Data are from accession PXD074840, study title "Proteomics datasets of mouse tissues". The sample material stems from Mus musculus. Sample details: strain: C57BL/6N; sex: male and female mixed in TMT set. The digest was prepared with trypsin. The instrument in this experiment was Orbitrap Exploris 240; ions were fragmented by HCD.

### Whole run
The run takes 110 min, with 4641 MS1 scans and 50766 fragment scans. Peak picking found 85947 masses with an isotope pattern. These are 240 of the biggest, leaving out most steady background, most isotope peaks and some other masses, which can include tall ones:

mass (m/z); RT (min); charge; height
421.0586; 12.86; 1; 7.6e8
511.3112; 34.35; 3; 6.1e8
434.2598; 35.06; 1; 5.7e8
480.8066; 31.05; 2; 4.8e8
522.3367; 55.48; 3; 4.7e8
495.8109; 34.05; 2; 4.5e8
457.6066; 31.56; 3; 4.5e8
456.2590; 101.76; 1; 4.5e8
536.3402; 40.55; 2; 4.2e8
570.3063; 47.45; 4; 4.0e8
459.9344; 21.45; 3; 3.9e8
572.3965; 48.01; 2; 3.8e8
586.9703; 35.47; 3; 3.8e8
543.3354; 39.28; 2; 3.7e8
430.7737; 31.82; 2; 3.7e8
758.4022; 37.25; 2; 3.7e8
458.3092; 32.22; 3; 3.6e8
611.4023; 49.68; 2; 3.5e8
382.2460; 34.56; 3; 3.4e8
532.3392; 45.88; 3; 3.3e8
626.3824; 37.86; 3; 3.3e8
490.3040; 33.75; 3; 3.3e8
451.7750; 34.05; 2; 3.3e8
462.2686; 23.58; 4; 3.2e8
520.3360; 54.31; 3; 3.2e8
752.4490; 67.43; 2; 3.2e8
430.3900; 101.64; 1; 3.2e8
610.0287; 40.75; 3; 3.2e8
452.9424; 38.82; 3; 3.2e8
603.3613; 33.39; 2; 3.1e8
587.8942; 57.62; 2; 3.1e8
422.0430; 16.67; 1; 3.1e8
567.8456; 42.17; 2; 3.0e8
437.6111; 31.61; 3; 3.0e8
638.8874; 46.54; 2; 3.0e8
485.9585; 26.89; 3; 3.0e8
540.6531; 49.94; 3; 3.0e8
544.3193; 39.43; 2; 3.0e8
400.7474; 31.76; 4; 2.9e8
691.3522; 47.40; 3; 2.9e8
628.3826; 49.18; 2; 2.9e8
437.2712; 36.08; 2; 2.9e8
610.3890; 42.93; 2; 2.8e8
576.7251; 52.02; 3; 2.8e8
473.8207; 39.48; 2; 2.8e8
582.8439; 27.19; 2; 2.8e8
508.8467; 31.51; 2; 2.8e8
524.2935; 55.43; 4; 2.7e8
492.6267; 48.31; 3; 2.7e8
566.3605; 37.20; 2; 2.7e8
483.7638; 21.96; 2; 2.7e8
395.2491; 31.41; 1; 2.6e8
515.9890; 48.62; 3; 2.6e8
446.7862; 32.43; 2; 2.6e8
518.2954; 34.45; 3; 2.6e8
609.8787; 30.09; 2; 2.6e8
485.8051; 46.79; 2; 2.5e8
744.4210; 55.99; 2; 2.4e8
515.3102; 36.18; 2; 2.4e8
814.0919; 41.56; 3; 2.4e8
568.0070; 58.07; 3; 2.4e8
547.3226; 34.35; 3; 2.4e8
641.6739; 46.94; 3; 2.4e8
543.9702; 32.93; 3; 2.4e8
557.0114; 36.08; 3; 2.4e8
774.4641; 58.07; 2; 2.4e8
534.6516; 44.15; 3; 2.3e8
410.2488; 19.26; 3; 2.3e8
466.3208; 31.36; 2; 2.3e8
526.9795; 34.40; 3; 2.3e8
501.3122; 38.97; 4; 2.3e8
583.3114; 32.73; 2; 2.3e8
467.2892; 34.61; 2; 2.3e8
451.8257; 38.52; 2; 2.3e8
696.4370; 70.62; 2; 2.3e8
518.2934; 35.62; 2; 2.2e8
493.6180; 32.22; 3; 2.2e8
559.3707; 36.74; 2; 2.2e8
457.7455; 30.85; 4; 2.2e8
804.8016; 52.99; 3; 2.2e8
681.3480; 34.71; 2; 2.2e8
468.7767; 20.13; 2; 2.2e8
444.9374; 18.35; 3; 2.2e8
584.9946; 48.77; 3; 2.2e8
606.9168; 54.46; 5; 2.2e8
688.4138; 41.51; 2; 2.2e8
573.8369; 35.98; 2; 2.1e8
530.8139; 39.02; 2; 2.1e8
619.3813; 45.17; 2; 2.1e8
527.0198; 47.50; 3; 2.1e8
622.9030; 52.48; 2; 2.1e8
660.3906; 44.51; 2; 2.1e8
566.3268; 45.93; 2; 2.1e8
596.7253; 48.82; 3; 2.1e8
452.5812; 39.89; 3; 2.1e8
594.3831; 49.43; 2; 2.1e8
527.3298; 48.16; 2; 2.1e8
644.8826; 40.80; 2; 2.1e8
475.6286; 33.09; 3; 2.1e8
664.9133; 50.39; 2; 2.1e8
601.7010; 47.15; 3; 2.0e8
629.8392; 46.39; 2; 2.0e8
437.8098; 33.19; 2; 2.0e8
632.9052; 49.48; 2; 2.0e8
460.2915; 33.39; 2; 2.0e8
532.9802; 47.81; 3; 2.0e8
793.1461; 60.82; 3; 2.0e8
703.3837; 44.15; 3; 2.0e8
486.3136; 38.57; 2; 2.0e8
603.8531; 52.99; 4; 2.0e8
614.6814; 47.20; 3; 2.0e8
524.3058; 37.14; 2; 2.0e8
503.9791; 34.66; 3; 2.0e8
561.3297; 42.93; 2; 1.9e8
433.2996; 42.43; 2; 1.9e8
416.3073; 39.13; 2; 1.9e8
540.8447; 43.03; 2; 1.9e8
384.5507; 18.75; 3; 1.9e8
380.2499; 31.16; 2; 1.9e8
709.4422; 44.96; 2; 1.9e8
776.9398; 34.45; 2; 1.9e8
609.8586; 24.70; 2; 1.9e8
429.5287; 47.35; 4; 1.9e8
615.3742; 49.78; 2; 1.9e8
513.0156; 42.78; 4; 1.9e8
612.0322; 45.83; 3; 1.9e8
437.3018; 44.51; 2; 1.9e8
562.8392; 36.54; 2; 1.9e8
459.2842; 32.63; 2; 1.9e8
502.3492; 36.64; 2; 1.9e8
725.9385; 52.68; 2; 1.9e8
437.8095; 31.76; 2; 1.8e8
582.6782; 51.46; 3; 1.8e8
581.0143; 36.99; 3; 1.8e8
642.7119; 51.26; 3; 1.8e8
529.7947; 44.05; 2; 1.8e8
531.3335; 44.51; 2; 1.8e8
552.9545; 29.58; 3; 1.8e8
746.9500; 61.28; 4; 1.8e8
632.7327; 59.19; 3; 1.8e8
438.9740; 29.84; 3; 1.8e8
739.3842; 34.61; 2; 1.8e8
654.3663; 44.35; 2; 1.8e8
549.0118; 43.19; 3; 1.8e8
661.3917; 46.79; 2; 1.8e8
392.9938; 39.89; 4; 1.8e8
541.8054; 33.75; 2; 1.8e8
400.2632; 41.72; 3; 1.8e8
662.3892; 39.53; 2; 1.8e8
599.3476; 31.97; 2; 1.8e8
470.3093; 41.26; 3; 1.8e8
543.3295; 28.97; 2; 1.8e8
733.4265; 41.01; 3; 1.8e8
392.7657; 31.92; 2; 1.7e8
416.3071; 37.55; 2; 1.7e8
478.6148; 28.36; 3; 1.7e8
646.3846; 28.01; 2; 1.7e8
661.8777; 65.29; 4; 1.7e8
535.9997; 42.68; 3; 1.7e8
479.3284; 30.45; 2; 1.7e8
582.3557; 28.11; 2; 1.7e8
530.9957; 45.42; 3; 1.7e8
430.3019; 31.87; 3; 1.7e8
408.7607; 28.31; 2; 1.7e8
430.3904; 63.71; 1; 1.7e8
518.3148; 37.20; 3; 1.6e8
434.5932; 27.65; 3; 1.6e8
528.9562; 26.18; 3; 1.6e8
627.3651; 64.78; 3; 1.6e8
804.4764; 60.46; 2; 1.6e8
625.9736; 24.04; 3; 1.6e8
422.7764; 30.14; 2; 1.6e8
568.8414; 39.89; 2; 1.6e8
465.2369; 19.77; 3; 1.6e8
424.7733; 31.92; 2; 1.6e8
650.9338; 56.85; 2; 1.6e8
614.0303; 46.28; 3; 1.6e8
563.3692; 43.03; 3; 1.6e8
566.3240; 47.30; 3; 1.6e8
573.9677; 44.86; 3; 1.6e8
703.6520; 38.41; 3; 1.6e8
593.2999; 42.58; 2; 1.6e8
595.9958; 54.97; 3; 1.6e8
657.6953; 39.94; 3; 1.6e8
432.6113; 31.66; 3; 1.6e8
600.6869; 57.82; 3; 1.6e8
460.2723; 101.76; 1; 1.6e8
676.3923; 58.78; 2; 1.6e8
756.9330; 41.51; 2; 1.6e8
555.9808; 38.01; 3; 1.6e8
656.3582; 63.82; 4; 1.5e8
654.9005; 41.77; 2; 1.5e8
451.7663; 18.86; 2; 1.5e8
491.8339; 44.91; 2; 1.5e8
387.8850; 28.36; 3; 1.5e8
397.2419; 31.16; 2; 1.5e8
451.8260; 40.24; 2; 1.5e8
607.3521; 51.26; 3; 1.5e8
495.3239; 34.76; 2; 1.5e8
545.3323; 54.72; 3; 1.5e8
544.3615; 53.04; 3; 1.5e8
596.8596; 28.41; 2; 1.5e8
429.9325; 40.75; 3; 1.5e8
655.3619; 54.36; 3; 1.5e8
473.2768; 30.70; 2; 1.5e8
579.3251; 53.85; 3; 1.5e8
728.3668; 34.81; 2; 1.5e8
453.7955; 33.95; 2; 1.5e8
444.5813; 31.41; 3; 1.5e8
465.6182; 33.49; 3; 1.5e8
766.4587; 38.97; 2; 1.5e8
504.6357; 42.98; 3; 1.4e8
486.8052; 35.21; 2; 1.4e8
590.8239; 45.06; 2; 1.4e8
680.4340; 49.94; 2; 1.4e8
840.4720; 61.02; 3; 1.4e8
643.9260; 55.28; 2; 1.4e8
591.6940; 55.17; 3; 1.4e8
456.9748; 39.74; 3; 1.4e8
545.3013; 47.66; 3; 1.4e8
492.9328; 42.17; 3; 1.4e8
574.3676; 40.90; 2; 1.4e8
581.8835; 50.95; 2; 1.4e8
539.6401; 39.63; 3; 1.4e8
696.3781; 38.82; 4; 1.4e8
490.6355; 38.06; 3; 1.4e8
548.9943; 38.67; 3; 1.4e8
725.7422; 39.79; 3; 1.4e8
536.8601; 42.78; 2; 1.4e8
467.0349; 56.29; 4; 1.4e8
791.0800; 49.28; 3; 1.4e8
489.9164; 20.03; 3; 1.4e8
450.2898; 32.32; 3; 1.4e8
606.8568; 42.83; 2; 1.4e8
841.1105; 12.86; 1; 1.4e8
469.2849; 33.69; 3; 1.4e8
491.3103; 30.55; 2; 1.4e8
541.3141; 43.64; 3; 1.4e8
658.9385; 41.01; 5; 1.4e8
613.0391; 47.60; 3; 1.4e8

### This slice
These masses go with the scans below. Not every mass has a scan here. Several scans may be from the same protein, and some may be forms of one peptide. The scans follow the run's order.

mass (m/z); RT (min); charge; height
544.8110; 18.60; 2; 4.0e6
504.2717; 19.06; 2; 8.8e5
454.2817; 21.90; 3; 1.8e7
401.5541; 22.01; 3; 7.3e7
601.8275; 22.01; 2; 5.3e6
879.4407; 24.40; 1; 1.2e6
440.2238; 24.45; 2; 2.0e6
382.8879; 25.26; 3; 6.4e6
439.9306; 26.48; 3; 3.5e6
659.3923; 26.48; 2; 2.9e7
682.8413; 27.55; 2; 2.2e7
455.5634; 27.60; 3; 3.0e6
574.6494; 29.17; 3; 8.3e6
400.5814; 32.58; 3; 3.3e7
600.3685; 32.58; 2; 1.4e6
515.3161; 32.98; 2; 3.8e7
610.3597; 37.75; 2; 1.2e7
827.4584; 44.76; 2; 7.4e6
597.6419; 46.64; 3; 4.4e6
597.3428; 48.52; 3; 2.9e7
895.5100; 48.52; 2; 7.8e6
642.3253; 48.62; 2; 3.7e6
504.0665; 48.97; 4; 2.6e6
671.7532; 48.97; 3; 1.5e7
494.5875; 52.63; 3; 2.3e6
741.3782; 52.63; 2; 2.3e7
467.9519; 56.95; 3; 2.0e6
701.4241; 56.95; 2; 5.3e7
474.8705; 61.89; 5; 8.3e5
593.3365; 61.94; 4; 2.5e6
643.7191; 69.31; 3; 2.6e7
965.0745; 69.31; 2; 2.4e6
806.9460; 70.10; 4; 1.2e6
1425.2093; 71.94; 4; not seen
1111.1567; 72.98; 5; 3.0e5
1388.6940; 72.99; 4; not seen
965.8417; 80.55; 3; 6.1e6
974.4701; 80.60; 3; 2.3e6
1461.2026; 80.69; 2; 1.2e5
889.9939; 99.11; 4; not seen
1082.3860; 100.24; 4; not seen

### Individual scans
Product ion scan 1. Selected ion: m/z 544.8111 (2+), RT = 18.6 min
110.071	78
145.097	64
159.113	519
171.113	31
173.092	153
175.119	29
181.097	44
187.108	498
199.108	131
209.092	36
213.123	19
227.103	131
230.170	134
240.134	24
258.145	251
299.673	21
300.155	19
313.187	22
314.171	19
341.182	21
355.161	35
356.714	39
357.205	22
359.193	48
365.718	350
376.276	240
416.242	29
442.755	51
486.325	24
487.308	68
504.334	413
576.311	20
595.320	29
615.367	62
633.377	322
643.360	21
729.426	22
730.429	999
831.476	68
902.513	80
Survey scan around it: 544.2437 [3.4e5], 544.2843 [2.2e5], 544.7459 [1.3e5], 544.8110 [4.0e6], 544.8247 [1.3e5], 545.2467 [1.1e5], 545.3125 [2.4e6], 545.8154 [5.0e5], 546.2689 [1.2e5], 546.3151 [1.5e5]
Best match: SVATPEQK[TMT6plex] (secure, 99%)
Annotation: 730.429 y4, 159.113 a2, 187.108 b2, 504.334 y2, 365.718 y4++, 633.377 y3, 258.145 b3, 376.276 y1, 173.092 internal-AT, 230.170 whole tag, 199.108 internal-TP, 227.103 internal-PE, 902.513 y6, 487.308 y2-NH3, 831.476 y5, 145.097 internal-AT-CO, 615.367 y3-H2O, 442.755 y6-H2O++, 359.193 b4, 181.097 internal-TP-H2O, 356.714 y4-H2O++, 209.092 internal-PE-H2O, 355.161 internal-PEQ, 171.113 internal-VA, 416.242 y5++, 240.134 b3-H2O, 486.325 y2-H2O, 357.205 y4-NH3++, 341.182 b4-H2O

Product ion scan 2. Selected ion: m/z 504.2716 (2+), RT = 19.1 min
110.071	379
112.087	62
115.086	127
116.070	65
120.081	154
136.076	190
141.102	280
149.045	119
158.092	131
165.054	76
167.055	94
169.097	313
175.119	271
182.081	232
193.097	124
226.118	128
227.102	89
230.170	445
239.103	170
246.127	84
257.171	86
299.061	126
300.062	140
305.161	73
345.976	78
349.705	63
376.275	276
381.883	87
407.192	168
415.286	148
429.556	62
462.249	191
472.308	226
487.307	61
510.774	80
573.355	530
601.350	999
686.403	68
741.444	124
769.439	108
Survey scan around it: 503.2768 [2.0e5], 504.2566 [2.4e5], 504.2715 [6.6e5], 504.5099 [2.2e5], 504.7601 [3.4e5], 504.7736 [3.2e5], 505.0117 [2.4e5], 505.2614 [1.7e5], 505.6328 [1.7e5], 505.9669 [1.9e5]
Best match: K[TMT6plex]GGEPAGY (probable, 85%)
Annotation: 601.350 b4, 573.355 a4, 230.170 whole tag, 182.081 y1, 472.308 b3, 136.076 immonium Y, 239.103 y2, 407.192 y4, 415.286 b2, 226.118 internal-PAG, 741.444 a6, 769.439 b6, 349.705 b5++

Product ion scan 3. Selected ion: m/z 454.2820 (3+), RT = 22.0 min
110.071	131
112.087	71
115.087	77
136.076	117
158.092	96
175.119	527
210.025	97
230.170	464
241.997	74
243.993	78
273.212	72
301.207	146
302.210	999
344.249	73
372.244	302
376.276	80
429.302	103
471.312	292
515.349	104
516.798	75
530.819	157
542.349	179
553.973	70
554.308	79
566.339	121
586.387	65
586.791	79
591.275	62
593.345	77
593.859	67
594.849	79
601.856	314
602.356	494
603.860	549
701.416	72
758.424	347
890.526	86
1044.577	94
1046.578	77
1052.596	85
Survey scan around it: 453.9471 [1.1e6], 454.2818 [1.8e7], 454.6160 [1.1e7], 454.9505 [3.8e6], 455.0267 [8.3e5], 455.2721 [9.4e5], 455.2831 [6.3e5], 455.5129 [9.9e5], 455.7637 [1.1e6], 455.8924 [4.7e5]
Best match: [TMT6plex]-AAVATDAK[TMT6plex]R (secure, 99%)
Annotation: 302.210 y3++, 175.119 y1, 230.170 whole tag, 758.424 b6, 372.244 b2, 471.312 b3, 542.349 b4, 530.819 y8++, 301.207 b1, 515.349 y2-NH3, 429.302 internal-AK[TMT6plex], 158.092 y1-NH3, 890.526 y6, 344.249 a2, 273.212 a1, 701.416 y4-NH3, 112.087 immonium R-NH3, 593.859 b8++, 586.387 y3-NH3

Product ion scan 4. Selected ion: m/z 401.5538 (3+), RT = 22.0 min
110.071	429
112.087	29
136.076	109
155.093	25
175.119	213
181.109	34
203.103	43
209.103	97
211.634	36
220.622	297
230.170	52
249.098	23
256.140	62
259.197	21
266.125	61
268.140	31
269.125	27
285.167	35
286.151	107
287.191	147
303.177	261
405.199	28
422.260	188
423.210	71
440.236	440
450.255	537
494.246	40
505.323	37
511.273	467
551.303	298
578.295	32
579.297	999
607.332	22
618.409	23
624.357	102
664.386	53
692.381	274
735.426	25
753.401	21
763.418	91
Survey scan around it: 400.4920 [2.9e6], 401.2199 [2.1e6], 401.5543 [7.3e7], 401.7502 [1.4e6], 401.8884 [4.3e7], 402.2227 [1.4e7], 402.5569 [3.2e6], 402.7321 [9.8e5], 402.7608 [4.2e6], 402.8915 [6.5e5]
Best match: [TMT6plex]-GYELAHQR (secure, 99%)
Annotation: 579.297 b3, 450.255 b2, 511.273 y4, 440.236 y3, 110.071 immonium H, 551.303 a3, 220.622 y3++, 692.381 b4, 303.177 y2, 175.119 y1, 422.260 a2, 287.191 b1, 136.076 immonium Y, 286.151 y2-NH3, 624.357 y5, 209.103 internal-AH, 763.418 b5, 423.210 y3-NH3, 256.140 y4++, 266.125 internal-HQ, 664.386 a4, 230.170 whole tag, 494.246 y4-NH3, 285.167 y2-H2O, 181.109 internal-AH-CO, 112.087 immonium R-NH3, 735.426 a5, 607.332 y5-NH3, 259.197 a1, 753.401 y6

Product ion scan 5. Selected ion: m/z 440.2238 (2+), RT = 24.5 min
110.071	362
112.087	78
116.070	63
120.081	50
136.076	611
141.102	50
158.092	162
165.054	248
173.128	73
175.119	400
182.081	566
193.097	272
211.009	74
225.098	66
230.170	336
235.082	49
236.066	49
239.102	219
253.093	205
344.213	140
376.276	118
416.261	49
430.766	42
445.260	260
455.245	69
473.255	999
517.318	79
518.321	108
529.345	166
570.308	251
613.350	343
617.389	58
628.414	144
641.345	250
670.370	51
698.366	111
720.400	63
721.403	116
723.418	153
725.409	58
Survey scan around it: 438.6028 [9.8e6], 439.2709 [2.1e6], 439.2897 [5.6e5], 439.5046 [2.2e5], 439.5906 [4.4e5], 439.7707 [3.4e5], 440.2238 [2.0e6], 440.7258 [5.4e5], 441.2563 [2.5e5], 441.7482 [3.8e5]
Relative to scan 2, the neutral mass is about 128.10 Da lighter. The peaks in common include scan 2's y1 and y2. Shifted by that mass: scan 2's b3 to 344.213 (b2 here), b4 to 473.255 (b3 here), b6 to 641.345 (b5 here).
Best match: [TMT6plex]-GGEPAGY (secure, 98%)
Annotation: 473.255 b3, 136.076 immonium Y, 182.081 y1, 613.350 a5, 230.170 whole tag, 445.260 a3, 570.308 b4, 641.345 b5, 239.102 y2, 344.213 b2, 698.366 b6, 455.245 b3-H2O, 670.370 a6

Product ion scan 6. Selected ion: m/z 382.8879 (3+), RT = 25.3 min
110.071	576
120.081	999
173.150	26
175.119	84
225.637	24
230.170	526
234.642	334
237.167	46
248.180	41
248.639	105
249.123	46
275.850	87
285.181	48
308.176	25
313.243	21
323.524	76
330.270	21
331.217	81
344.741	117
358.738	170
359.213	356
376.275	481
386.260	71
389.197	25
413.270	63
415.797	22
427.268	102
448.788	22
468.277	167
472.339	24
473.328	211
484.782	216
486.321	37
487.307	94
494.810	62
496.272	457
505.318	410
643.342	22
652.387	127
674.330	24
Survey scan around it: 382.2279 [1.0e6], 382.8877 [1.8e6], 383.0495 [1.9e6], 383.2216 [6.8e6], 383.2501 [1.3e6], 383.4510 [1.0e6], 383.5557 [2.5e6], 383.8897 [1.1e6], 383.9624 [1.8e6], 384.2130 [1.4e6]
Best match: RTMLGDPK[TMT6plex] (outside chance, 30%)
Annotation: 230.170 whole tag, 376.275 y1, 473.328 y2, 237.167 y2++, 389.197 b3, 674.330 b6

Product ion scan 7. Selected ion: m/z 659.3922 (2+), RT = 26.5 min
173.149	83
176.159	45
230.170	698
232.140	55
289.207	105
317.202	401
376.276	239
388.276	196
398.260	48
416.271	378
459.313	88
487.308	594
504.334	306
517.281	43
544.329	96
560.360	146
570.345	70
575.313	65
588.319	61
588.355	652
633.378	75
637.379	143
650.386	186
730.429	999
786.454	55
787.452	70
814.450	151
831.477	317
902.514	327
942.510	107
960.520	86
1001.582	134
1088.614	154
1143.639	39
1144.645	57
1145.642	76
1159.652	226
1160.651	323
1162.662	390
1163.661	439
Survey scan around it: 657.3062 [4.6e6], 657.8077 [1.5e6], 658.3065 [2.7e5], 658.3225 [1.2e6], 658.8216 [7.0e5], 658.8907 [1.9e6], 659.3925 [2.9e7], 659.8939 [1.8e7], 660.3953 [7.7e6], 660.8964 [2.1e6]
Compared with scan 1, this peptide measures about 229.16 Da heavier. The peaks in common include that scan's y1, y2, y3, y4, y5 and y6. Moved by the same mass: that scan's b2 to 416.271, b3 to 487.308, b4 to 588.355.
Best match: [TMT6plex]-SVATPEQK[TMT6plex] (secure, 99%)
Annotation: 730.429 y4, 230.170 whole tag, 588.355 b4, 487.308 b3, 317.202 b1, 416.271 b2, 902.514 y6, 831.477 y5, 504.334 y2, 376.276 y1, 388.276 a2, 650.386 prec-H2O++, 814.450 b6, 560.360 a4, 1001.582 y7, 942.510 b7, 289.207 a1, 459.313 a3, 633.378 y3, 570.345 b4-H2O, 786.454 a6, 398.260 b2-H2O

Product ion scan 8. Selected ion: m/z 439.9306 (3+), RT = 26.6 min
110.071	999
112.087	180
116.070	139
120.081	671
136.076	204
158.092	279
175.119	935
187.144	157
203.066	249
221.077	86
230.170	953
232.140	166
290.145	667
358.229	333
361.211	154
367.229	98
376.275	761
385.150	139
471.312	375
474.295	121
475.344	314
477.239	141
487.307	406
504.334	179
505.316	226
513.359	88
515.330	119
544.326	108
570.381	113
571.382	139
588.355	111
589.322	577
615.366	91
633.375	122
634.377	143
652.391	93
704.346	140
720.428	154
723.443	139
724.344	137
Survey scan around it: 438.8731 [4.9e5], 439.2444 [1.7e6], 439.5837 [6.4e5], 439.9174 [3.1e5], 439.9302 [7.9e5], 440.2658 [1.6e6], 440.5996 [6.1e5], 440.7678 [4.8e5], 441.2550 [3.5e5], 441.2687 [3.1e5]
The same neutral mass as scan 7, at another charge and at about the same time. Shared peaks include that scan's b3, b4, y1, y2 and y3.
Best match: [TMT6plex]-SVATPEQK[TMT6plex] (probable, 90%)
Annotation: 230.170 whole tag, 376.275 y1, 487.307 b3, 504.334 y2, 633.375 y3, 588.355 b4, 615.366 y3-H2O

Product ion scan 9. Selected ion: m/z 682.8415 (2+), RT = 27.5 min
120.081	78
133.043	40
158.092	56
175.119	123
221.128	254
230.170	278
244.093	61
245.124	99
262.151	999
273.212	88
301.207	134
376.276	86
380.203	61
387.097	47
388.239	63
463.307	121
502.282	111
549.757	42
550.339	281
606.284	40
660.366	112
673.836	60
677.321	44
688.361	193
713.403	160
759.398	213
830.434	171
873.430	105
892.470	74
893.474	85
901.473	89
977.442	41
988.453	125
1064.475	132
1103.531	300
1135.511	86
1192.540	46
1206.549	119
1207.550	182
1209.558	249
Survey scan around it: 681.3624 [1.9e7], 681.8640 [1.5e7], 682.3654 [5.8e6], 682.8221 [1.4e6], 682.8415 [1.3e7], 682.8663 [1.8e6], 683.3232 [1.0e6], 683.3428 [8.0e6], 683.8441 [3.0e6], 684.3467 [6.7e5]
Best match: [TMT6plex]-ASGGWAAASDSR (secure, 99%)
Annotation: 262.151 y2, 1103.531 b10, 230.170 whole tag, 759.398 b6, 688.361 b5, 830.434 b7, 301.207 b1, 1064.475 y11, 175.119 y1, 660.366 a5, 502.282 b4, 245.124 y2-NH3, 901.473 b8, 273.212 a1, 388.239 b2, 673.836 prec-H2O++, 158.092 y1-NH3, 677.321 y7, 977.442 y10, 606.284 y6

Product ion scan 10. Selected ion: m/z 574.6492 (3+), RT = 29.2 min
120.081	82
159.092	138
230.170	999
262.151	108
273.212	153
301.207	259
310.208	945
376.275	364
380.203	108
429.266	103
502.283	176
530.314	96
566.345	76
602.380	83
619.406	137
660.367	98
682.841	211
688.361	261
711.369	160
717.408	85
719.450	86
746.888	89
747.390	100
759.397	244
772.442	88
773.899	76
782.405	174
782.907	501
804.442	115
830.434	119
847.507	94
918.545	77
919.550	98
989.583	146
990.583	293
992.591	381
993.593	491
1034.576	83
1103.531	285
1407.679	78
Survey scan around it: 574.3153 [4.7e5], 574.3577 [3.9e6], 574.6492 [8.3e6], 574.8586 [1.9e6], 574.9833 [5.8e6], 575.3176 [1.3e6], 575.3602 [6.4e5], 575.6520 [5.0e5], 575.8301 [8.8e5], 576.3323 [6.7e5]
Compared with scan 9, this peptide measures about 357.26 Da heavier. Shared peaks include that scan's b1, b4, b5, b6, b7 and b10. Shifted by that mass: that scan's y2 to 619.406 (y3 here), y7 to 1034.576 (y8 here).
Best match: [TMT6plex]-ASGGWAAASDSRK[TMT6plex] (secure, 99%)
Annotation: 230.170 whole tag, 310.208 y3++, 376.275 y1, 1103.531 b10, 688.361 b5, 301.207 b1, 759.397 b6, 502.283 b4, 711.369 y12++, 273.212 a1, 159.092 immonium W, 619.406 y3, 830.434 b7, 804.442 y5-NH3, 660.367 a5, 717.408 y4-NH3, 602.380 y3-NH3, 1034.576 y8

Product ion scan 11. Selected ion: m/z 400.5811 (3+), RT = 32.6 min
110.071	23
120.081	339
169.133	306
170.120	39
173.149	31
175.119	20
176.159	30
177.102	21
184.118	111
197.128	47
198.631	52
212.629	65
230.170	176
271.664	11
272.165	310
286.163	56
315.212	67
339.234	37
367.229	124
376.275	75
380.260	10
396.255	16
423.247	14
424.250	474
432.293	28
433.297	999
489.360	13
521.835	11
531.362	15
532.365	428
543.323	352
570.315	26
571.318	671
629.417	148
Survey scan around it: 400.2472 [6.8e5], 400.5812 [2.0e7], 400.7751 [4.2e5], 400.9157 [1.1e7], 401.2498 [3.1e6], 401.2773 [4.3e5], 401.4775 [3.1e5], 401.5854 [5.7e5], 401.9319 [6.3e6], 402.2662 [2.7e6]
Best match: [TMT6plex]-HGFPVGK[TMT6plex] (secure, 99%)
Annotation: 433.297 y2, 571.318 b3, 424.250 b2, 532.365 y3, 543.323 a3, 120.081 immonium F, 169.133 internal-PV-CO, 230.170 whole tag, 629.417 y4, 367.229 b1, 184.118 b1++, 376.275 y1, 315.212 y4++, 212.629 b2++, 286.163 b3++, 197.128 internal-PV, 339.234 a1, 110.071 immonium H, 396.255 a2

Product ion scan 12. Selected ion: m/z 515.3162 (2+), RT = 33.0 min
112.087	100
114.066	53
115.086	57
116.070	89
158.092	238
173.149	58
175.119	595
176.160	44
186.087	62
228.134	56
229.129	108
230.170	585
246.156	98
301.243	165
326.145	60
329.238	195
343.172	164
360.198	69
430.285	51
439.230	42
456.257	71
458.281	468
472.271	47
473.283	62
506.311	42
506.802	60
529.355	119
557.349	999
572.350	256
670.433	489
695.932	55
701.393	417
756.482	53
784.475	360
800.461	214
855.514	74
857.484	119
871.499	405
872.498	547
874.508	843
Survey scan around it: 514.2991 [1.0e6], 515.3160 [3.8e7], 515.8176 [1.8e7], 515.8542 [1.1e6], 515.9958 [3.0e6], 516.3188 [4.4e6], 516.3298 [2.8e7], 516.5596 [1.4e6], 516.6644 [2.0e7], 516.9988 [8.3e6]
Best match: [TMT6plex]-VEVINAR (secure, 99%)
Annotation: 557.349 b3, 175.119 y1, 230.170 whole tag, 670.433 b4, 458.281 b2, 701.393 y6, 784.475 b5, 572.350 y5, 158.092 y1-NH3, 329.238 b1, 301.243 a1, 343.172 y3-NH3, 529.355 a3, 229.129 y2-NH3, 112.087 immonium R-NH3, 246.156 y2, 855.514 b6, 456.257 y4-NH3, 360.198 y3, 473.283 y4, 186.087 internal-NA, 506.802 prec-NH3++, 228.134 internal-IN, 756.482 a5, 430.285 a2, 506.311 prec-H2O++

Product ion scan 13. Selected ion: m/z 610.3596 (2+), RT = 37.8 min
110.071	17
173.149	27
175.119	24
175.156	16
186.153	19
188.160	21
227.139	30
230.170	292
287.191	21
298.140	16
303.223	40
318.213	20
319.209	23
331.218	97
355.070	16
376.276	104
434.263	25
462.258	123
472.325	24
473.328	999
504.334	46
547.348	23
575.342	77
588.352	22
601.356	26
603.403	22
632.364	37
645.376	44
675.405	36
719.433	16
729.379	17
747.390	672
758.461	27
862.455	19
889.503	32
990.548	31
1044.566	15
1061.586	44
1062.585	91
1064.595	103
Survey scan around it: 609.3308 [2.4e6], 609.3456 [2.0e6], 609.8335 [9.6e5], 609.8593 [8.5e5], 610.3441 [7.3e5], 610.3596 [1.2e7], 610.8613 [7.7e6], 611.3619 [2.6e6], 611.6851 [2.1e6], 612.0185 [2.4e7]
Best match: [TMT6plex]-TMLGDPK[TMT6plex] (secure, 99%)
Annotation: 473.328 y2, 747.390 b5, 230.170 whole tag, 462.258 b2, 376.276 y1, 331.218 b1, 575.342 b3, 645.376 y4, 303.223 a1, 632.364 b4, 889.503 y6, 758.461 y5, 601.356 prec-H2O++, 434.263 a2, 547.348 a3, 588.352 y3, 729.379 b5-H2O

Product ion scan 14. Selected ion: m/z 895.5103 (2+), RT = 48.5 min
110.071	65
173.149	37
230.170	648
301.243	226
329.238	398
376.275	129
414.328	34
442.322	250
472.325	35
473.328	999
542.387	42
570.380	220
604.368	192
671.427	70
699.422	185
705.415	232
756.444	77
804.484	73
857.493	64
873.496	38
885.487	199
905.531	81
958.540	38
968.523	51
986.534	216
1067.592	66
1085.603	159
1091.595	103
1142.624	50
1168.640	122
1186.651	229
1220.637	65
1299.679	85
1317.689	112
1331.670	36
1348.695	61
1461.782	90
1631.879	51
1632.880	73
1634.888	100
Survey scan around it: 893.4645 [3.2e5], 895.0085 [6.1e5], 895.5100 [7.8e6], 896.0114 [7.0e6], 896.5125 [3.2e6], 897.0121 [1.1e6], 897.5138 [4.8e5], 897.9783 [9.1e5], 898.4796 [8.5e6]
Best match: [TMT6plex]-VLQEGETVTMPK[TMT6plex] (secure, 99%)
Annotation: 473.328 y2, 230.170 whole tag, 329.238 b1, 442.322 b2, 705.415 y4, 1186.651 b9, 301.243 a1, 570.380 b3, 986.534 b7, 885.487 b6, 604.368 y3, 699.422 b4, 1085.603 b8, 376.275 y1, 1168.640 b9-H2O, 1317.689 b10, 1091.595 y8, 1461.782 y11, 1299.679 b10-H2O, 905.531 y6, 756.444 b5, 804.484 y5, 671.427 a4, 1067.592 b8-H2O, 1220.637 y9, 857.493 a6, 1348.695 y10, 968.523 b7-H2O, 542.387 a3, 958.540 a7, 1331.670 y10-NH3, 414.328 a2

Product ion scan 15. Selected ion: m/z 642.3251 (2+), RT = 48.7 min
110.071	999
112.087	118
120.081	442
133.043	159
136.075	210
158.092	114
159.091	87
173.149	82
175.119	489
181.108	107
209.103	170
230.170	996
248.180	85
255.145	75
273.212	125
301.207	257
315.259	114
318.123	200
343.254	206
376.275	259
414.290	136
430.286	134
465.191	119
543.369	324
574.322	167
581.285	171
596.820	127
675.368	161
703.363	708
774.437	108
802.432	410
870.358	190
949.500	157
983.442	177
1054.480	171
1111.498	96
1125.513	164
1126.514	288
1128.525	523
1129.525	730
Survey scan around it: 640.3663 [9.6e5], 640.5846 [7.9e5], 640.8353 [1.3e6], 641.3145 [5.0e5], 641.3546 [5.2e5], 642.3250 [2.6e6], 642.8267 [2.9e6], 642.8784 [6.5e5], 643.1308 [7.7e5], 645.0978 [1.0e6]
Best match: [TMT6plex]-ALC[Carbamidomethyl]EVFC[Carbamidomethyl]R (secure, 99%)
Annotation: 230.170 whole tag, 703.363 b4, 175.119 y1, 120.081 immonium F, 802.432 b5, 301.207 b1, 318.123 y2-NH3, 870.358 y6, 983.442 y7, 581.285 y4, 574.322 b3, 675.368 a4, 133.043 immonium C(cam), 949.500 b6, 414.290 b2, 273.212 a1, 465.191 y3-NH3, 112.087 immonium R-NH3, 158.092 y1-NH3, 774.437 a5

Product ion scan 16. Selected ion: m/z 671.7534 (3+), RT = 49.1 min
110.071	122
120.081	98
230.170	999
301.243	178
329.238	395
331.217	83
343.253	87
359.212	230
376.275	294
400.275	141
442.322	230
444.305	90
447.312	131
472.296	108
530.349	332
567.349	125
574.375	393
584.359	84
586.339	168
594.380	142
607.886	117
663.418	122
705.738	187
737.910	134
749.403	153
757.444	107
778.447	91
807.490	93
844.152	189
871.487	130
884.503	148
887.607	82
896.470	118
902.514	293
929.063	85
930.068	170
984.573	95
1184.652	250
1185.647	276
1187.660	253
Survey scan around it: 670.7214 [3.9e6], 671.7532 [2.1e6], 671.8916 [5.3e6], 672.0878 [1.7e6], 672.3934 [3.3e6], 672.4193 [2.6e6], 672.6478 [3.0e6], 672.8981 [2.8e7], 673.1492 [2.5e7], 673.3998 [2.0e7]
Best match: [TMT6plex]-VAPSPANFIK[TMT6plex]PGK[TMT6plex] (secure, 99%)
Annotation: 230.170 whole tag, 329.238 b1, 530.349 y3, 376.275 y1, 301.243 a1, 400.275 b2, 120.081 immonium F, 807.490 y11++, 444.305 y4++, 584.359 b4, 887.607 y4
Likely also present: [TMT6plex]-ELNYFAK[TMT6plex] (2+), giving 447.312 y2, 472.296 b2, 586.339 b3, 594.380 y3, 749.403 b4, 757.444 y4, 871.487 y5, 896.470 b5, 984.573 y6

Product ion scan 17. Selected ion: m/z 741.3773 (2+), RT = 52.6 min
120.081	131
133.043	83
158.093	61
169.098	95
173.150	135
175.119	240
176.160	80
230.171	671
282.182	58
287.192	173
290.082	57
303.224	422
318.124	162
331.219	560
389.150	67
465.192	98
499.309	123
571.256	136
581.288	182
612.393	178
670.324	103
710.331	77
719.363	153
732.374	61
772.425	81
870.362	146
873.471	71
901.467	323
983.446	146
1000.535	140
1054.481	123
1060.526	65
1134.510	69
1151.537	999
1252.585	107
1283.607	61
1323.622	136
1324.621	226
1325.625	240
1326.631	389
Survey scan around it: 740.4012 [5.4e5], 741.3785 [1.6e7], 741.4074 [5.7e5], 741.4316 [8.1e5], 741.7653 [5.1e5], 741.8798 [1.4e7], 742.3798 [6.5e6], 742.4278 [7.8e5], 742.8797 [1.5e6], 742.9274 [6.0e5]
Relative to scan 15, this peptide measures about 198.10 Da heavier. Recurring here: that scan's y1, y4, y6 and y7. Shifted by that mass: scan 15's b1 to 499.309 (b3 here), b2 to 612.393 (b4 here), b3 to 772.425 (b5 here), b4 to 901.467 (b6 here), b5 to 1000.535 (b7 here).
Best match: [TMT6plex]-TPALC[Carbamidomethyl]EVFC[Carbamidomethyl]R (secure, 99%)
Annotation: 1151.537 y9, 230.171 whole tag, 331.219 b1, 303.224 a1, 901.467 b6, 175.119 y1, 581.288 y4, 612.393 b4, 318.124 y2-NH3, 983.446 y7, 870.362 y6, 1000.535 b7, 571.256 internal-PALC[Carbamidomethyl]E, 120.081 immonium F, 1054.481 y8, 499.309 b3, 670.324 internal-PALC[Carbamidomethyl]EV, 465.192 y3-NH3, 169.098 internal-PA, 133.043 immonium C(cam), 772.425 b5, 710.331 y5, 873.471 a6, 1134.510 y9-NH3, 389.150 internal-C[Carbamidomethyl]EV, 158.093 y1-NH3, 732.374 prec-H2O++, 282.182 internal-PAL, 290.082 internal-C[Carbamidomethyl]E

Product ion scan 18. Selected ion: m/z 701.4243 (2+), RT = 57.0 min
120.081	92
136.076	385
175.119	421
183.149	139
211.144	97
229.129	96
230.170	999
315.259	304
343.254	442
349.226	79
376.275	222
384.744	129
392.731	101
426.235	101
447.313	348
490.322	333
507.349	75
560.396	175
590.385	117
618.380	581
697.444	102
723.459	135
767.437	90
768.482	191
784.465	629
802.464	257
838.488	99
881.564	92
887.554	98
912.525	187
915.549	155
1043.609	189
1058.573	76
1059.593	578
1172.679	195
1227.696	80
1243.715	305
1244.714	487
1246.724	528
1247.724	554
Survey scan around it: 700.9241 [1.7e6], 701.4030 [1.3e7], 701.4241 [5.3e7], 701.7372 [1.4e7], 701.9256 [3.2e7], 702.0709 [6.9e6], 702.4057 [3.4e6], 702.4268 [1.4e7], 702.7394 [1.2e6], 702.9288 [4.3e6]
Best match: [TMT6plex]-LFQPSIQLAR (secure, 99%)
Annotation: 230.170 whole tag, 784.465 y7, 618.380 b3, 1059.593 y9, 343.254 b1, 175.119 y1, 490.322 b2, 315.259 a1, 802.464 b5, 1043.609 b7, 912.525 y8, 915.549 b6, 590.385 a3, 426.235 internal-QPSI, 887.554 a6, 229.129 y2-NH3, 120.081 immonium F, 767.437 y7-NH3

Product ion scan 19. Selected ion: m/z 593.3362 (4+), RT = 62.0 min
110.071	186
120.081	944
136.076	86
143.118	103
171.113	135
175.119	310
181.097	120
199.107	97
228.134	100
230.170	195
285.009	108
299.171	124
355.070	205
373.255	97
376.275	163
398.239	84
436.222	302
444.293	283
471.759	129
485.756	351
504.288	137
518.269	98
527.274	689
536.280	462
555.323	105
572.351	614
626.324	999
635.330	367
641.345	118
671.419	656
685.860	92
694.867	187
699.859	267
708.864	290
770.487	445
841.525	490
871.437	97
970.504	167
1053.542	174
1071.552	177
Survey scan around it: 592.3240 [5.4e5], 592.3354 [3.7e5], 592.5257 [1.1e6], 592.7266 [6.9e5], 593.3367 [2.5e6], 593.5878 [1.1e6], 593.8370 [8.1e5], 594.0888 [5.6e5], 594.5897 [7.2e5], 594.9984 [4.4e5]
Best match: [TMT6plex]-HHHTEVTPTFIAVVQAVVR (secure, 99%)
Annotation: 626.324 b9-H2O++, 120.081 immonium F, 527.274 b7-H2O++, 671.419 y6, 572.351 y5, 841.525 y8, 536.280 b7++, 770.487 y7, 635.330 b9++, 485.756 b6++, 175.119 y1, 436.222 b5++, 708.864 b10++, 444.293 y4, 699.859 b10-H2O++, 230.170 whole tag, 110.071 immonium H, 1071.552 b7, 1053.542 b7-H2O, 970.504 b6, 504.288 b2, 171.113 internal-AV, 299.171 internal-VQA, 181.097 internal-TP-H2O, 641.345 b3, 555.323 y5-NH3, 143.118 internal-AV-CO, 228.134 internal-VQ, 871.437 b5, 199.107 internal-TP, 373.255 y3, 398.239 internal-AVVQ

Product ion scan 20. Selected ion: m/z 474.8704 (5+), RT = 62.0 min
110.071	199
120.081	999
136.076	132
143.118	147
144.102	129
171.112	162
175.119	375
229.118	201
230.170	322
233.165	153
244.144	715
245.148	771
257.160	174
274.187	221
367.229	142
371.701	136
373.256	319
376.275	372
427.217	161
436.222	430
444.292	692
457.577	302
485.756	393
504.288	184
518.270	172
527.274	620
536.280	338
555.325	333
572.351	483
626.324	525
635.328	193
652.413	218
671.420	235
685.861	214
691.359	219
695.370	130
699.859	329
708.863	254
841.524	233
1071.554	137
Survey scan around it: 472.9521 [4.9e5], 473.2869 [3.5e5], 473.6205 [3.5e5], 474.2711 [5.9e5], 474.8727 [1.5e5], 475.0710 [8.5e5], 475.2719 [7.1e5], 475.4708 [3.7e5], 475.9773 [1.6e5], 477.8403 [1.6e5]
The same neutral mass as scan 19, at another charge and at about the same time. Recurring here: scan 19's b9++, b10++, y1, y3, y4, y5, y6 and y8.
Best match: [TMT6plex]-HHHTEVTPTFIAVVQAVVR (secure, 99%)
Annotation: 120.081 immonium F, 444.292 y4, 527.274 b7-H2O++, 626.324 b9-H2O++, 572.351 y5, 436.222 b5++, 485.756 b6++, 175.119 y1, 536.280 b7++, 555.325 y5-NH3, 699.859 b10-H2O++, 230.170 whole tag, 373.256 y3, 708.863 b10++, 671.420 y6, 841.524 y8, 274.187 y2, 229.118 internal-EV, 110.071 immonium H, 635.328 b9++, 504.288 b2, 257.160 y2-NH3, 171.112 internal-AV, 427.217 b5-H2O++, 143.118 internal-AV-CO, 367.229 b1, 1071.554 b7, 371.701 b4++

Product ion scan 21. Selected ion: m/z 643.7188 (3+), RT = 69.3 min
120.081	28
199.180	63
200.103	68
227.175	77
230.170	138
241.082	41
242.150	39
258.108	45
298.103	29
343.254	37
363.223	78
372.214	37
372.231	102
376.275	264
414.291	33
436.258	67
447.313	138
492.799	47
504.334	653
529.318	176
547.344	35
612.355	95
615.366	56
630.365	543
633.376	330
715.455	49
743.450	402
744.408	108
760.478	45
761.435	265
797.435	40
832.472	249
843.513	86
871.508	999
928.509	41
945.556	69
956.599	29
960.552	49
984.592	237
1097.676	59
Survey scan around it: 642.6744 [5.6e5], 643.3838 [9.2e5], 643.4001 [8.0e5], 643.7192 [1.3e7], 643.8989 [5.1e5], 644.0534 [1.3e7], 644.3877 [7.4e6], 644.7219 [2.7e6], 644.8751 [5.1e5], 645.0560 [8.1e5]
Best match: [TMT6plex]-LADTLQILAQEGAK[TMT6plex] (secure, 99%)
Annotation: 871.508 b6, 504.334 y3, 630.365 b4, 743.450 b5, 633.376 y4, 761.435 y5, 376.275 y1, 832.472 y6, 984.592 b7, 529.318 b3, 447.313 y2, 230.170 whole tag, 744.408 y5-NH3, 612.355 b4-H2O, 843.513 a6, 227.175 internal-IL, 945.556 y7, 200.103 internal-AQ, 199.180 internal-IL-CO, 1097.676 b8, 615.366 y4-H2O, 715.455 a5, 258.108 internal-QE, 242.150 internal-LQ, 343.254 b1, 372.214 y5-H2O++, 414.291 b2, 956.599 a7

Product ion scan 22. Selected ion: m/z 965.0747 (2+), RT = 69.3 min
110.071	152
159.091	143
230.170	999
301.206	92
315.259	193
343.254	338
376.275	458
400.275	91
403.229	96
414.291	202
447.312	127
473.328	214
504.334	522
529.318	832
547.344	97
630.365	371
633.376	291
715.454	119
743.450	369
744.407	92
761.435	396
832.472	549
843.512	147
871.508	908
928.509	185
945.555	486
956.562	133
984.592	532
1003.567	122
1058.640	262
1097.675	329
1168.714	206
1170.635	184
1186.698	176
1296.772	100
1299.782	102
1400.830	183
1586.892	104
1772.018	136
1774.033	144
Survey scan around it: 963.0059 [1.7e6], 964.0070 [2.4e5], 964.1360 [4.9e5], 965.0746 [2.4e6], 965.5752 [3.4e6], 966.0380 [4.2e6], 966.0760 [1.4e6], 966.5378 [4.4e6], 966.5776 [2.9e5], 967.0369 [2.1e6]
Same neutral mass as scan 21, at another charge and at about the same time. Recurring here: scan 21's b8, y1, y2, y3, y4, y5, y6 and y7.
Best match: [TMT6plex]-LADTLQILAQEGAK[TMT6plex] (secure, 99%)
Annotation: 230.170 whole tag, 871.508 b6, 529.318 b3, 832.472 y6, 984.592 b7, 504.334 y3, 945.555 y7, 376.275 y1, 761.435 y5, 630.365 b4, 743.450 b5, 343.254 b1, 1097.675 b8, 633.376 y4, 1058.640 y8, 1168.714 b9, 414.291 b2, 315.259 a1, 1400.830 y11, 1186.698 y9, 843.512 a6, 956.562 prec-NH3++, 447.312 y2, 715.454 a5, 1586.892 y13, 1299.782 y10, 1296.772 b10, 744.407 y5-NH3
Likely also present: [TMT6plex]-AVFVDLEPTVIDEVR (2+), giving 400.275 b2, 403.229 y3, 547.344 b3, 928.509 y8, 1003.567 b7, 1170.635 y10

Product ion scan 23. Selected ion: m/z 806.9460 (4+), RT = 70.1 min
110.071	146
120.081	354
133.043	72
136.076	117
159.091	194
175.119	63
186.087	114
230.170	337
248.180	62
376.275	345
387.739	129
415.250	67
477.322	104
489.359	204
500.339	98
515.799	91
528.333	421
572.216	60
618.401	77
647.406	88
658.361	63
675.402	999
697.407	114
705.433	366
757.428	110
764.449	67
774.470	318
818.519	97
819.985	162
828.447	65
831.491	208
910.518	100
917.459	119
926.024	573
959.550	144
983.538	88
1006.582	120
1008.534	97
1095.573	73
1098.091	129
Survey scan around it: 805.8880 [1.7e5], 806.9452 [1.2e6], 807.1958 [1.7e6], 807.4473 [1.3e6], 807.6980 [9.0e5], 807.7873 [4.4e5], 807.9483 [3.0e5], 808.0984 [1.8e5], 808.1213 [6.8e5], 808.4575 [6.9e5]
Best match: [TMT6plex]-GAGLFVGQAGTADPDK[TMT6plex]FQGMISELK[TMT6plex] (secure, 99%)
Annotation: 675.402 b5, 926.024 y12++, 528.333 b4, 705.433 y4, 120.081 immonium F, 376.275 y1, 230.170 whole tag, 774.470 b6, 831.491 b7, 489.359 y2, 819.985 y10++, 959.550 b8, 1098.091 y16++, 1006.582 y7, 186.087 internal-GQ, 500.339 a4, 818.519 y5, 983.538 y13++, 647.406 a5, 618.401 y3, 415.250 b3

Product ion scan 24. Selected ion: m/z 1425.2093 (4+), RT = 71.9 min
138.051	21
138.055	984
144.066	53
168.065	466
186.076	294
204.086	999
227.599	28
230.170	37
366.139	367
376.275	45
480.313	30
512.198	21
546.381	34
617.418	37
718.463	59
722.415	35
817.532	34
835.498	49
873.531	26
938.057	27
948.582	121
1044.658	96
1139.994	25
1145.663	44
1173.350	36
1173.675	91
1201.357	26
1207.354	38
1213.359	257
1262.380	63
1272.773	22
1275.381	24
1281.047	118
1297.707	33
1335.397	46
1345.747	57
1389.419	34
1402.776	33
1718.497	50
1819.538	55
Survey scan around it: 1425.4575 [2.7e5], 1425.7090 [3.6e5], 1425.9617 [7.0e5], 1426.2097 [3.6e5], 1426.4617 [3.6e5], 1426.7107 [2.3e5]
Best match: [TMT6plex]-LHNQLLPNTTTVEK[TMT6plex]DIDQVVTAGLK[TMT6plex] carrying about 2263 Da of N-glycan of unsettled composition (probable, 90%)
Annotation: 204.086 HexNAc oxonium, 138.055 HexNAc fragment oxonium, 168.065 HexNAc-2H2O oxonium, 366.139 HexHexNAc oxonium, 186.076 HexNAc-H2O oxonium, 1213.359 Y1+++, 948.582 b6, 1281.047 Y2+++, 1044.658 y8, 718.463 y5, 1819.538 Y1++, 144.066 HexNAc fragment oxonium, 835.498 b5, 376.275 y1, 1145.663 Y0+++, 230.170 whole tag, 617.418 y4, 722.415 b4, 817.532 y6, 546.381 y3, 480.313 b2, 1272.773 y10, 512.198 HexHexNAcFuc oxonium

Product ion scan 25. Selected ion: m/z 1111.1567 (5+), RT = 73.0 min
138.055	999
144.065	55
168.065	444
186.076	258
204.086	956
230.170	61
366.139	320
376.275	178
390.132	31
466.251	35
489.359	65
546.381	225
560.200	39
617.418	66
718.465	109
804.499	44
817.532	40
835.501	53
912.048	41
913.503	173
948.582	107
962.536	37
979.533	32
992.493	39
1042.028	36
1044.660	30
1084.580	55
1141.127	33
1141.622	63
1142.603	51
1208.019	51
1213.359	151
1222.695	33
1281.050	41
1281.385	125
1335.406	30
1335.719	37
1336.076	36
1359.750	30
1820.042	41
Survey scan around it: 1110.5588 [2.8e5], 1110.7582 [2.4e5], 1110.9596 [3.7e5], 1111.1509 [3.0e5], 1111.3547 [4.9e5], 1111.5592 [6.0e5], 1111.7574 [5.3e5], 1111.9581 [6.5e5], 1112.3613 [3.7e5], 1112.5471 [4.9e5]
Best match: [TMT6plex]-LHNQLLPNTTTVEK[TMT6plex]DIDQVVTAGLK[TMT6plex], glycosylated (about 2117 Da of glycan, composition uncertain) (probable, 90%)
Annotation: 138.055 HexNAc fragment oxonium, 204.086 HexNAc oxonium, 168.065 HexNAc-2H2O oxonium, 366.139 HexHexNAc oxonium, 186.076 HexNAc-H2O oxonium, 546.381 y3, 376.275 y1, 1213.359 Y1+++, 1281.385 Y2+++ 13C, 718.465 y5, 948.582 b6, 617.418 y4, 489.359 y2, 230.170 whole tag, 144.065 HexNAc fragment oxonium, 835.501 b5, 1281.050 Y2+++, 817.532 y6, 1044.660 y8

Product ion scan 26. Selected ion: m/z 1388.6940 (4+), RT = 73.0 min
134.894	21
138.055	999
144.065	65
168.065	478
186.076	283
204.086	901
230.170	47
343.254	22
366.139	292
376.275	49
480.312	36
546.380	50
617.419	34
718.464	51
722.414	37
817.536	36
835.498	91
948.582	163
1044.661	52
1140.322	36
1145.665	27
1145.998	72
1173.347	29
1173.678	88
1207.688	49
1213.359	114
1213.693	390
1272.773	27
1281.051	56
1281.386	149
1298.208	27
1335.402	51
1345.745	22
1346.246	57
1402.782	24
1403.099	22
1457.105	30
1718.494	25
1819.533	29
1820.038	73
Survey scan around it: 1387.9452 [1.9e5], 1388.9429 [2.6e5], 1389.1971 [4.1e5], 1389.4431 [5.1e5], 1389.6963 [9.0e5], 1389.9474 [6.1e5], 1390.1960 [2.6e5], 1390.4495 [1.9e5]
Best match: [TMT6plex]-LHNQLLPNTTTVEK[TMT6plex]DIDQVVTAGLK[TMT6plex] carrying about 2117 Da of N-glycan of unsettled composition (probable, 90%)
Annotation: 138.055 HexNAc fragment oxonium, 204.086 HexNAc oxonium, 168.065 HexNAc-2H2O oxonium, 1213.693 Y1+++ 13C, 366.139 HexHexNAc oxonium, 186.076 HexNAc-H2O oxonium, 948.582 b6, 1281.386 Y2+++ 13C, 1213.359 Y1+++, 835.498 b5, 1820.038 Y1++ 13C, 1145.998 Y0+++ 13C, 144.065 HexNAc fragment oxonium, 1281.051 Y2+++, 1044.661 y8, 718.464 y5, 546.380 y3, 376.275 y1, 230.170 whole tag, 722.414 b4, 480.312 b2, 817.536 y6, 617.419 y4, 1819.533 Y1++, 1272.773 y10, 1145.665 Y0+++, 343.254 b1

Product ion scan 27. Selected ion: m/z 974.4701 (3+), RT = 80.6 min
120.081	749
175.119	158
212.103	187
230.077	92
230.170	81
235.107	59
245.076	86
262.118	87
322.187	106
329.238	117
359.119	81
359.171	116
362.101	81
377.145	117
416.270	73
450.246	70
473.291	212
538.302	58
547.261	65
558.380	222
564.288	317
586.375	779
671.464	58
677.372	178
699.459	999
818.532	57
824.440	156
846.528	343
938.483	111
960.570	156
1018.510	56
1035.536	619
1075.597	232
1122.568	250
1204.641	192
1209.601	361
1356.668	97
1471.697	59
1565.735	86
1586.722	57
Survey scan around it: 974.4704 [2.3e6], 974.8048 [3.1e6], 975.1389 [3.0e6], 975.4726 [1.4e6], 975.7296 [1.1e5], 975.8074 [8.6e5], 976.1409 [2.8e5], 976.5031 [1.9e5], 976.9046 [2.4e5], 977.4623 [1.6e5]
Best match: [TMT6plex]-VSGILFNDEMDDFSSPNFINQFR (secure, 99%)
Annotation: 699.459 b5, 586.375 b4, 120.081 immonium F, 1035.536 y8, 1209.601 y10, 846.528 b6, 564.288 y4, 1122.568 y9, 1075.597 b8, 558.380 a4, 473.291 b3, 1204.641 b9, 212.103 internal-PN, 677.372 y5, 175.119 y1, 960.570 b7, 824.440 y6, 377.145 internal-FND, 329.238 b1, 359.171 internal-PNF, 938.483 y7, 322.187 y2, 1356.668 y11, 230.077 internal-ND, 262.118 internal-FN, 245.076 internal-DE, 1565.735 b12, 362.101 internal-MDD, 230.170 whole tag, 359.119 internal-NDE, 416.270 b2, 450.246 y3, 547.261 y4-NH3, 1471.697 y12, 235.107 internal-FS, 671.464 a5, 1586.722 y13, 818.532 a6, 1018.510 y8-NH3

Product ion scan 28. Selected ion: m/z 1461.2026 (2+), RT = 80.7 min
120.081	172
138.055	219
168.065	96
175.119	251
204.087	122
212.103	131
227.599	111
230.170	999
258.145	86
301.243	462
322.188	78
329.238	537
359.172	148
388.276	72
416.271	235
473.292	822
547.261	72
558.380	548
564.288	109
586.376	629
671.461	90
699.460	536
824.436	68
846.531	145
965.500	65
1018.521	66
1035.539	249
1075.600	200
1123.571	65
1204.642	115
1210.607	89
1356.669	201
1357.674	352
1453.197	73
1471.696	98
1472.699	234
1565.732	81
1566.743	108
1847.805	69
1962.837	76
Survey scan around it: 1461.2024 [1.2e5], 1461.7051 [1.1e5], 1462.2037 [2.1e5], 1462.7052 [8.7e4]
The same neutral mass as scan 27, in a different charge state and at about the same time. Shared peaks include that scan's b12, y1, y2, y4, y6, y8, y11 and y12.
Best match: [TMT6plex]-VSGILFNDEMDDFSSPNFINQFR (secure, 99%)
Annotation: 230.170 whole tag, 473.292 b3, 586.376 b4, 558.380 a4, 329.238 b1, 699.460 b5, 301.243 a1, 175.119 y1, 1035.539 y8, 416.271 b2, 1356.669 y11, 1075.600 b8, 120.081 immonium F, 359.172 internal-PNF, 846.531 b6, 212.103 internal-PN, 1204.642 b9, 564.288 y4, 1566.743 b12 13C, 1471.696 y12, 671.461 a5, 258.145 internal-SGI, 1565.732 b12, 322.188 y2, 388.276 a2, 547.261 y4-NH3, 824.436 y6

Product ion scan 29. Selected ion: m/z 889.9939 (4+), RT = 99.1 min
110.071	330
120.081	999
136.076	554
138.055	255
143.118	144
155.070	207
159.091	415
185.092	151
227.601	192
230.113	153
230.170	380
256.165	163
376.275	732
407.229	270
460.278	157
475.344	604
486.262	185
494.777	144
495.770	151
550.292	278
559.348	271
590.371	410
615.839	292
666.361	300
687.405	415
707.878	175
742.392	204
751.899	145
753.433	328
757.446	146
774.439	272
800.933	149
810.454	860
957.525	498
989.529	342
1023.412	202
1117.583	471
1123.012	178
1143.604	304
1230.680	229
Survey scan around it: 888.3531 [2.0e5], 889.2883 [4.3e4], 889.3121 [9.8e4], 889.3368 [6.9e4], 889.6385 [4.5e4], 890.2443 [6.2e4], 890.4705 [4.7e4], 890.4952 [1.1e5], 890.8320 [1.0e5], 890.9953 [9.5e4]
Best match: [TMT6plex]-MVVGASGGTQITTSVALAIINSLWFGYDVK[TMT6plex] (probable, 90%)
Annotation: 120.081 immonium F, 810.454 y5, 376.275 y1, 475.344 y2, 136.076 immonium Y, 957.525 y6, 1117.583 b10, 159.091 immonium W, 687.405 b5, 590.371 y3, 230.170 whole tag, 989.529 b9, 753.433 y4, 1143.604 y7, 774.439 b6, 559.348 b3, 1230.680 b11, 256.165 internal-VVG, 460.278 b2, 230.113 internal-TQ

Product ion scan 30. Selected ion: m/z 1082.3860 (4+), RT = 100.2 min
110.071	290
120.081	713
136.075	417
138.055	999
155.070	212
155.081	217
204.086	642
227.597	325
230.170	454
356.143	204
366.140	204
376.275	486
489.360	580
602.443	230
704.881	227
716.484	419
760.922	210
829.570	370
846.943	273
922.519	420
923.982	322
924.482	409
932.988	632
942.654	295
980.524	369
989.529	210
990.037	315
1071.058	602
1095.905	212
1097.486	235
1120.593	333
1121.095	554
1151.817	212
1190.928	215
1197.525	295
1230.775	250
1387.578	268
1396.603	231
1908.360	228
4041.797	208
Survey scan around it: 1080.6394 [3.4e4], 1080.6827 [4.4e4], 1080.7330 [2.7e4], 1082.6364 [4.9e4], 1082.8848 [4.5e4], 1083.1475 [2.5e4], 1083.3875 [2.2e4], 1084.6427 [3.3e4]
Best match: [TMT6plex]-AELIEHPMSIGLGDATLYVPSAPLSGPVLILILNILK[TMT6plex] (probable, 90%)
Annotation: 932.988 b16++, 1071.058 b18++, 489.360 y2, 1121.095 b19++ 13C, 376.275 y1, 230.170 whole tag, 922.519 b6, 716.484 y4, 136.075 immonium Y, 924.482 b16-H2O++ 13C, 829.570 y5, 980.524 b17-H2O++, 1120.593 b19++, 923.982 b16-H2O++, 990.037 b17++ 13C, 942.654 y6, 110.071 immonium H, 846.943 b14++, 602.443 y3, 155.081 internal-GP, 760.922 b12++, 989.529 b17++

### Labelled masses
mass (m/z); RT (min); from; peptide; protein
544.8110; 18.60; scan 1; SVATPEQK[TMT6plex]; Ggt1
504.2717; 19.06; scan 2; K[TMT6plex]GGEPAGY; Ggt1
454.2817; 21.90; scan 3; [TMT6plex]-AAVATDAK[TMT6plex]R; Ggt1
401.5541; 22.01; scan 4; [TMT6plex]-GYELAHQR; Ggt1
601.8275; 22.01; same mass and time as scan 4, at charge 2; [TMT6plex]-GYELAHQR; Ggt1
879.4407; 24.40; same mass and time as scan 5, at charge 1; [TMT6plex]-GGEPAGY; Ggt1
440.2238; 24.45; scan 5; [TMT6plex]-GGEPAGY; Ggt1
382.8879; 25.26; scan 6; RTMLGDPK[TMT6plex] (only a guess); Ggt1, if the peptide is right
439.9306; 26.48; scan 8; [TMT6plex]-SVATPEQK[TMT6plex]; Ggt1
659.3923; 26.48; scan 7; [TMT6plex]-SVATPEQK[TMT6plex]; Ggt1
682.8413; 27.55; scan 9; [TMT6plex]-ASGGWAAASDSR; Ggt1
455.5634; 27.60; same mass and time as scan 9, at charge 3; [TMT6plex]-ASGGWAAASDSR; Ggt1
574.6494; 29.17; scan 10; [TMT6plex]-ASGGWAAASDSRK[TMT6plex]; Ggt1
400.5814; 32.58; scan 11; [TMT6plex]-HGFPVGK[TMT6plex]; Ggt1
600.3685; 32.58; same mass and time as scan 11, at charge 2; [TMT6plex]-HGFPVGK[TMT6plex]; Ggt1
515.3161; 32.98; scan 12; [TMT6plex]-VEVINAR; Ggt1
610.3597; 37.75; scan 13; [TMT6plex]-TMLGDPK[TMT6plex]; Ggt1
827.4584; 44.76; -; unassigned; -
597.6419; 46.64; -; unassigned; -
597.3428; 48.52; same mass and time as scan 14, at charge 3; [TMT6plex]-VLQEGETVTMPK[TMT6plex]; Ggt1
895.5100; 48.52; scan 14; [TMT6plex]-VLQEGETVTMPK[TMT6plex]; Ggt1
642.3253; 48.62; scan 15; [TMT6plex]-ALC[Carbamidomethyl]EVFC[Carbamidomethyl]R; Ggt1
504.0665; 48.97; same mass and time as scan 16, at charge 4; [TMT6plex]-VAPSPANFIK[TMT6plex]PGK[TMT6plex]; Ggt1
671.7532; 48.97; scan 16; [TMT6plex]-VAPSPANFIK[TMT6plex]PGK[TMT6plex]; Ggt1
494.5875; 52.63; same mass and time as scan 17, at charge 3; [TMT6plex]-TPALC[Carbamidomethyl]EVFC[Carbamidomethyl]R; Ggt1
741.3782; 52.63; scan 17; [TMT6plex]-TPALC[Carbamidomethyl]EVFC[Carbamidomethyl]R; Ggt1
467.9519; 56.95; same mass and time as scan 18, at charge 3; [TMT6plex]-LFQPSIQLAR; Ggt1
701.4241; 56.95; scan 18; [TMT6plex]-LFQPSIQLAR; Ggt1
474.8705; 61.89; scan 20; [TMT6plex]-HHHTEVTPTFIAVVQAVVR; Ggt1
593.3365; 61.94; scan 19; [TMT6plex]-HHHTEVTPTFIAVVQAVVR; Ggt1
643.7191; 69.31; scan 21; [TMT6plex]-LADTLQILAQEGAK[TMT6plex]; Ggt1
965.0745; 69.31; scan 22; [TMT6plex]-LADTLQILAQEGAK[TMT6plex]; Ggt1
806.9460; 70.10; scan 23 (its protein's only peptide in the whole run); [TMT6plex]-GAGLFVGQAGTADPDK[TMT6plex]FQGMISELK[TMT6plex]; Col18a1 (rests on one peptide)
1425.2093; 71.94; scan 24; [TMT6plex]-LHNQLLPNTTTVEK[TMT6plex]DIDQVVTAGLK[TMT6plex] plus an N-glycan near 2263 Da; its composition is open; Ggt1
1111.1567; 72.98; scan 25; [TMT6plex]-LHNQLLPNTTTVEK[TMT6plex]DIDQVVTAGLK[TMT6plex] with an N-glycan of about 2117 Da, composition not settled; Ggt1
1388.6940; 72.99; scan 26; [TMT6plex]-LHNQLLPNTTTVEK[TMT6plex]DIDQVVTAGLK[TMT6plex] carrying about 2117 Da of N-glycan of unsettled composition; Ggt1
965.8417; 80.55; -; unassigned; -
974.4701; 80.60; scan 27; [TMT6plex]-VSGILFNDEMDDFSSPNFINQFR; Ggt1
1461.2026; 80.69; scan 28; [TMT6plex]-VSGILFNDEMDDFSSPNFINQFR; Ggt1
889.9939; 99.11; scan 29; [TMT6plex]-MVVGASGGTQITTSVALAIINSLWFGYDVK[TMT6plex]; Ggt1
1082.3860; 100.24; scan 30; [TMT6plex]-AELIEHPMSIGLGDATLYVPSAPLSGPVLILILNILK[TMT6plex]; Ggt1

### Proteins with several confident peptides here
- Scans 1, 2, 3, 4, 5, 7, 8, 9, 10, 11, 12, 13, 14, 15, 16, 17, 18, 19, 20, 21, 22, 24, 25, 26, 27, 28, 29 and 30: 21 peptides of Glutathione hydrolase 1 proenzyme (Ggt1, Q60928). These scans cover residues 40-48, 100-106, 139-146, 155-171, 187-196, 200-225, 257-293, 301-308, 327-333, 411-446, 466-495, 503-527 and 530-568 of its 568 residues. Scan 6 may belong here too.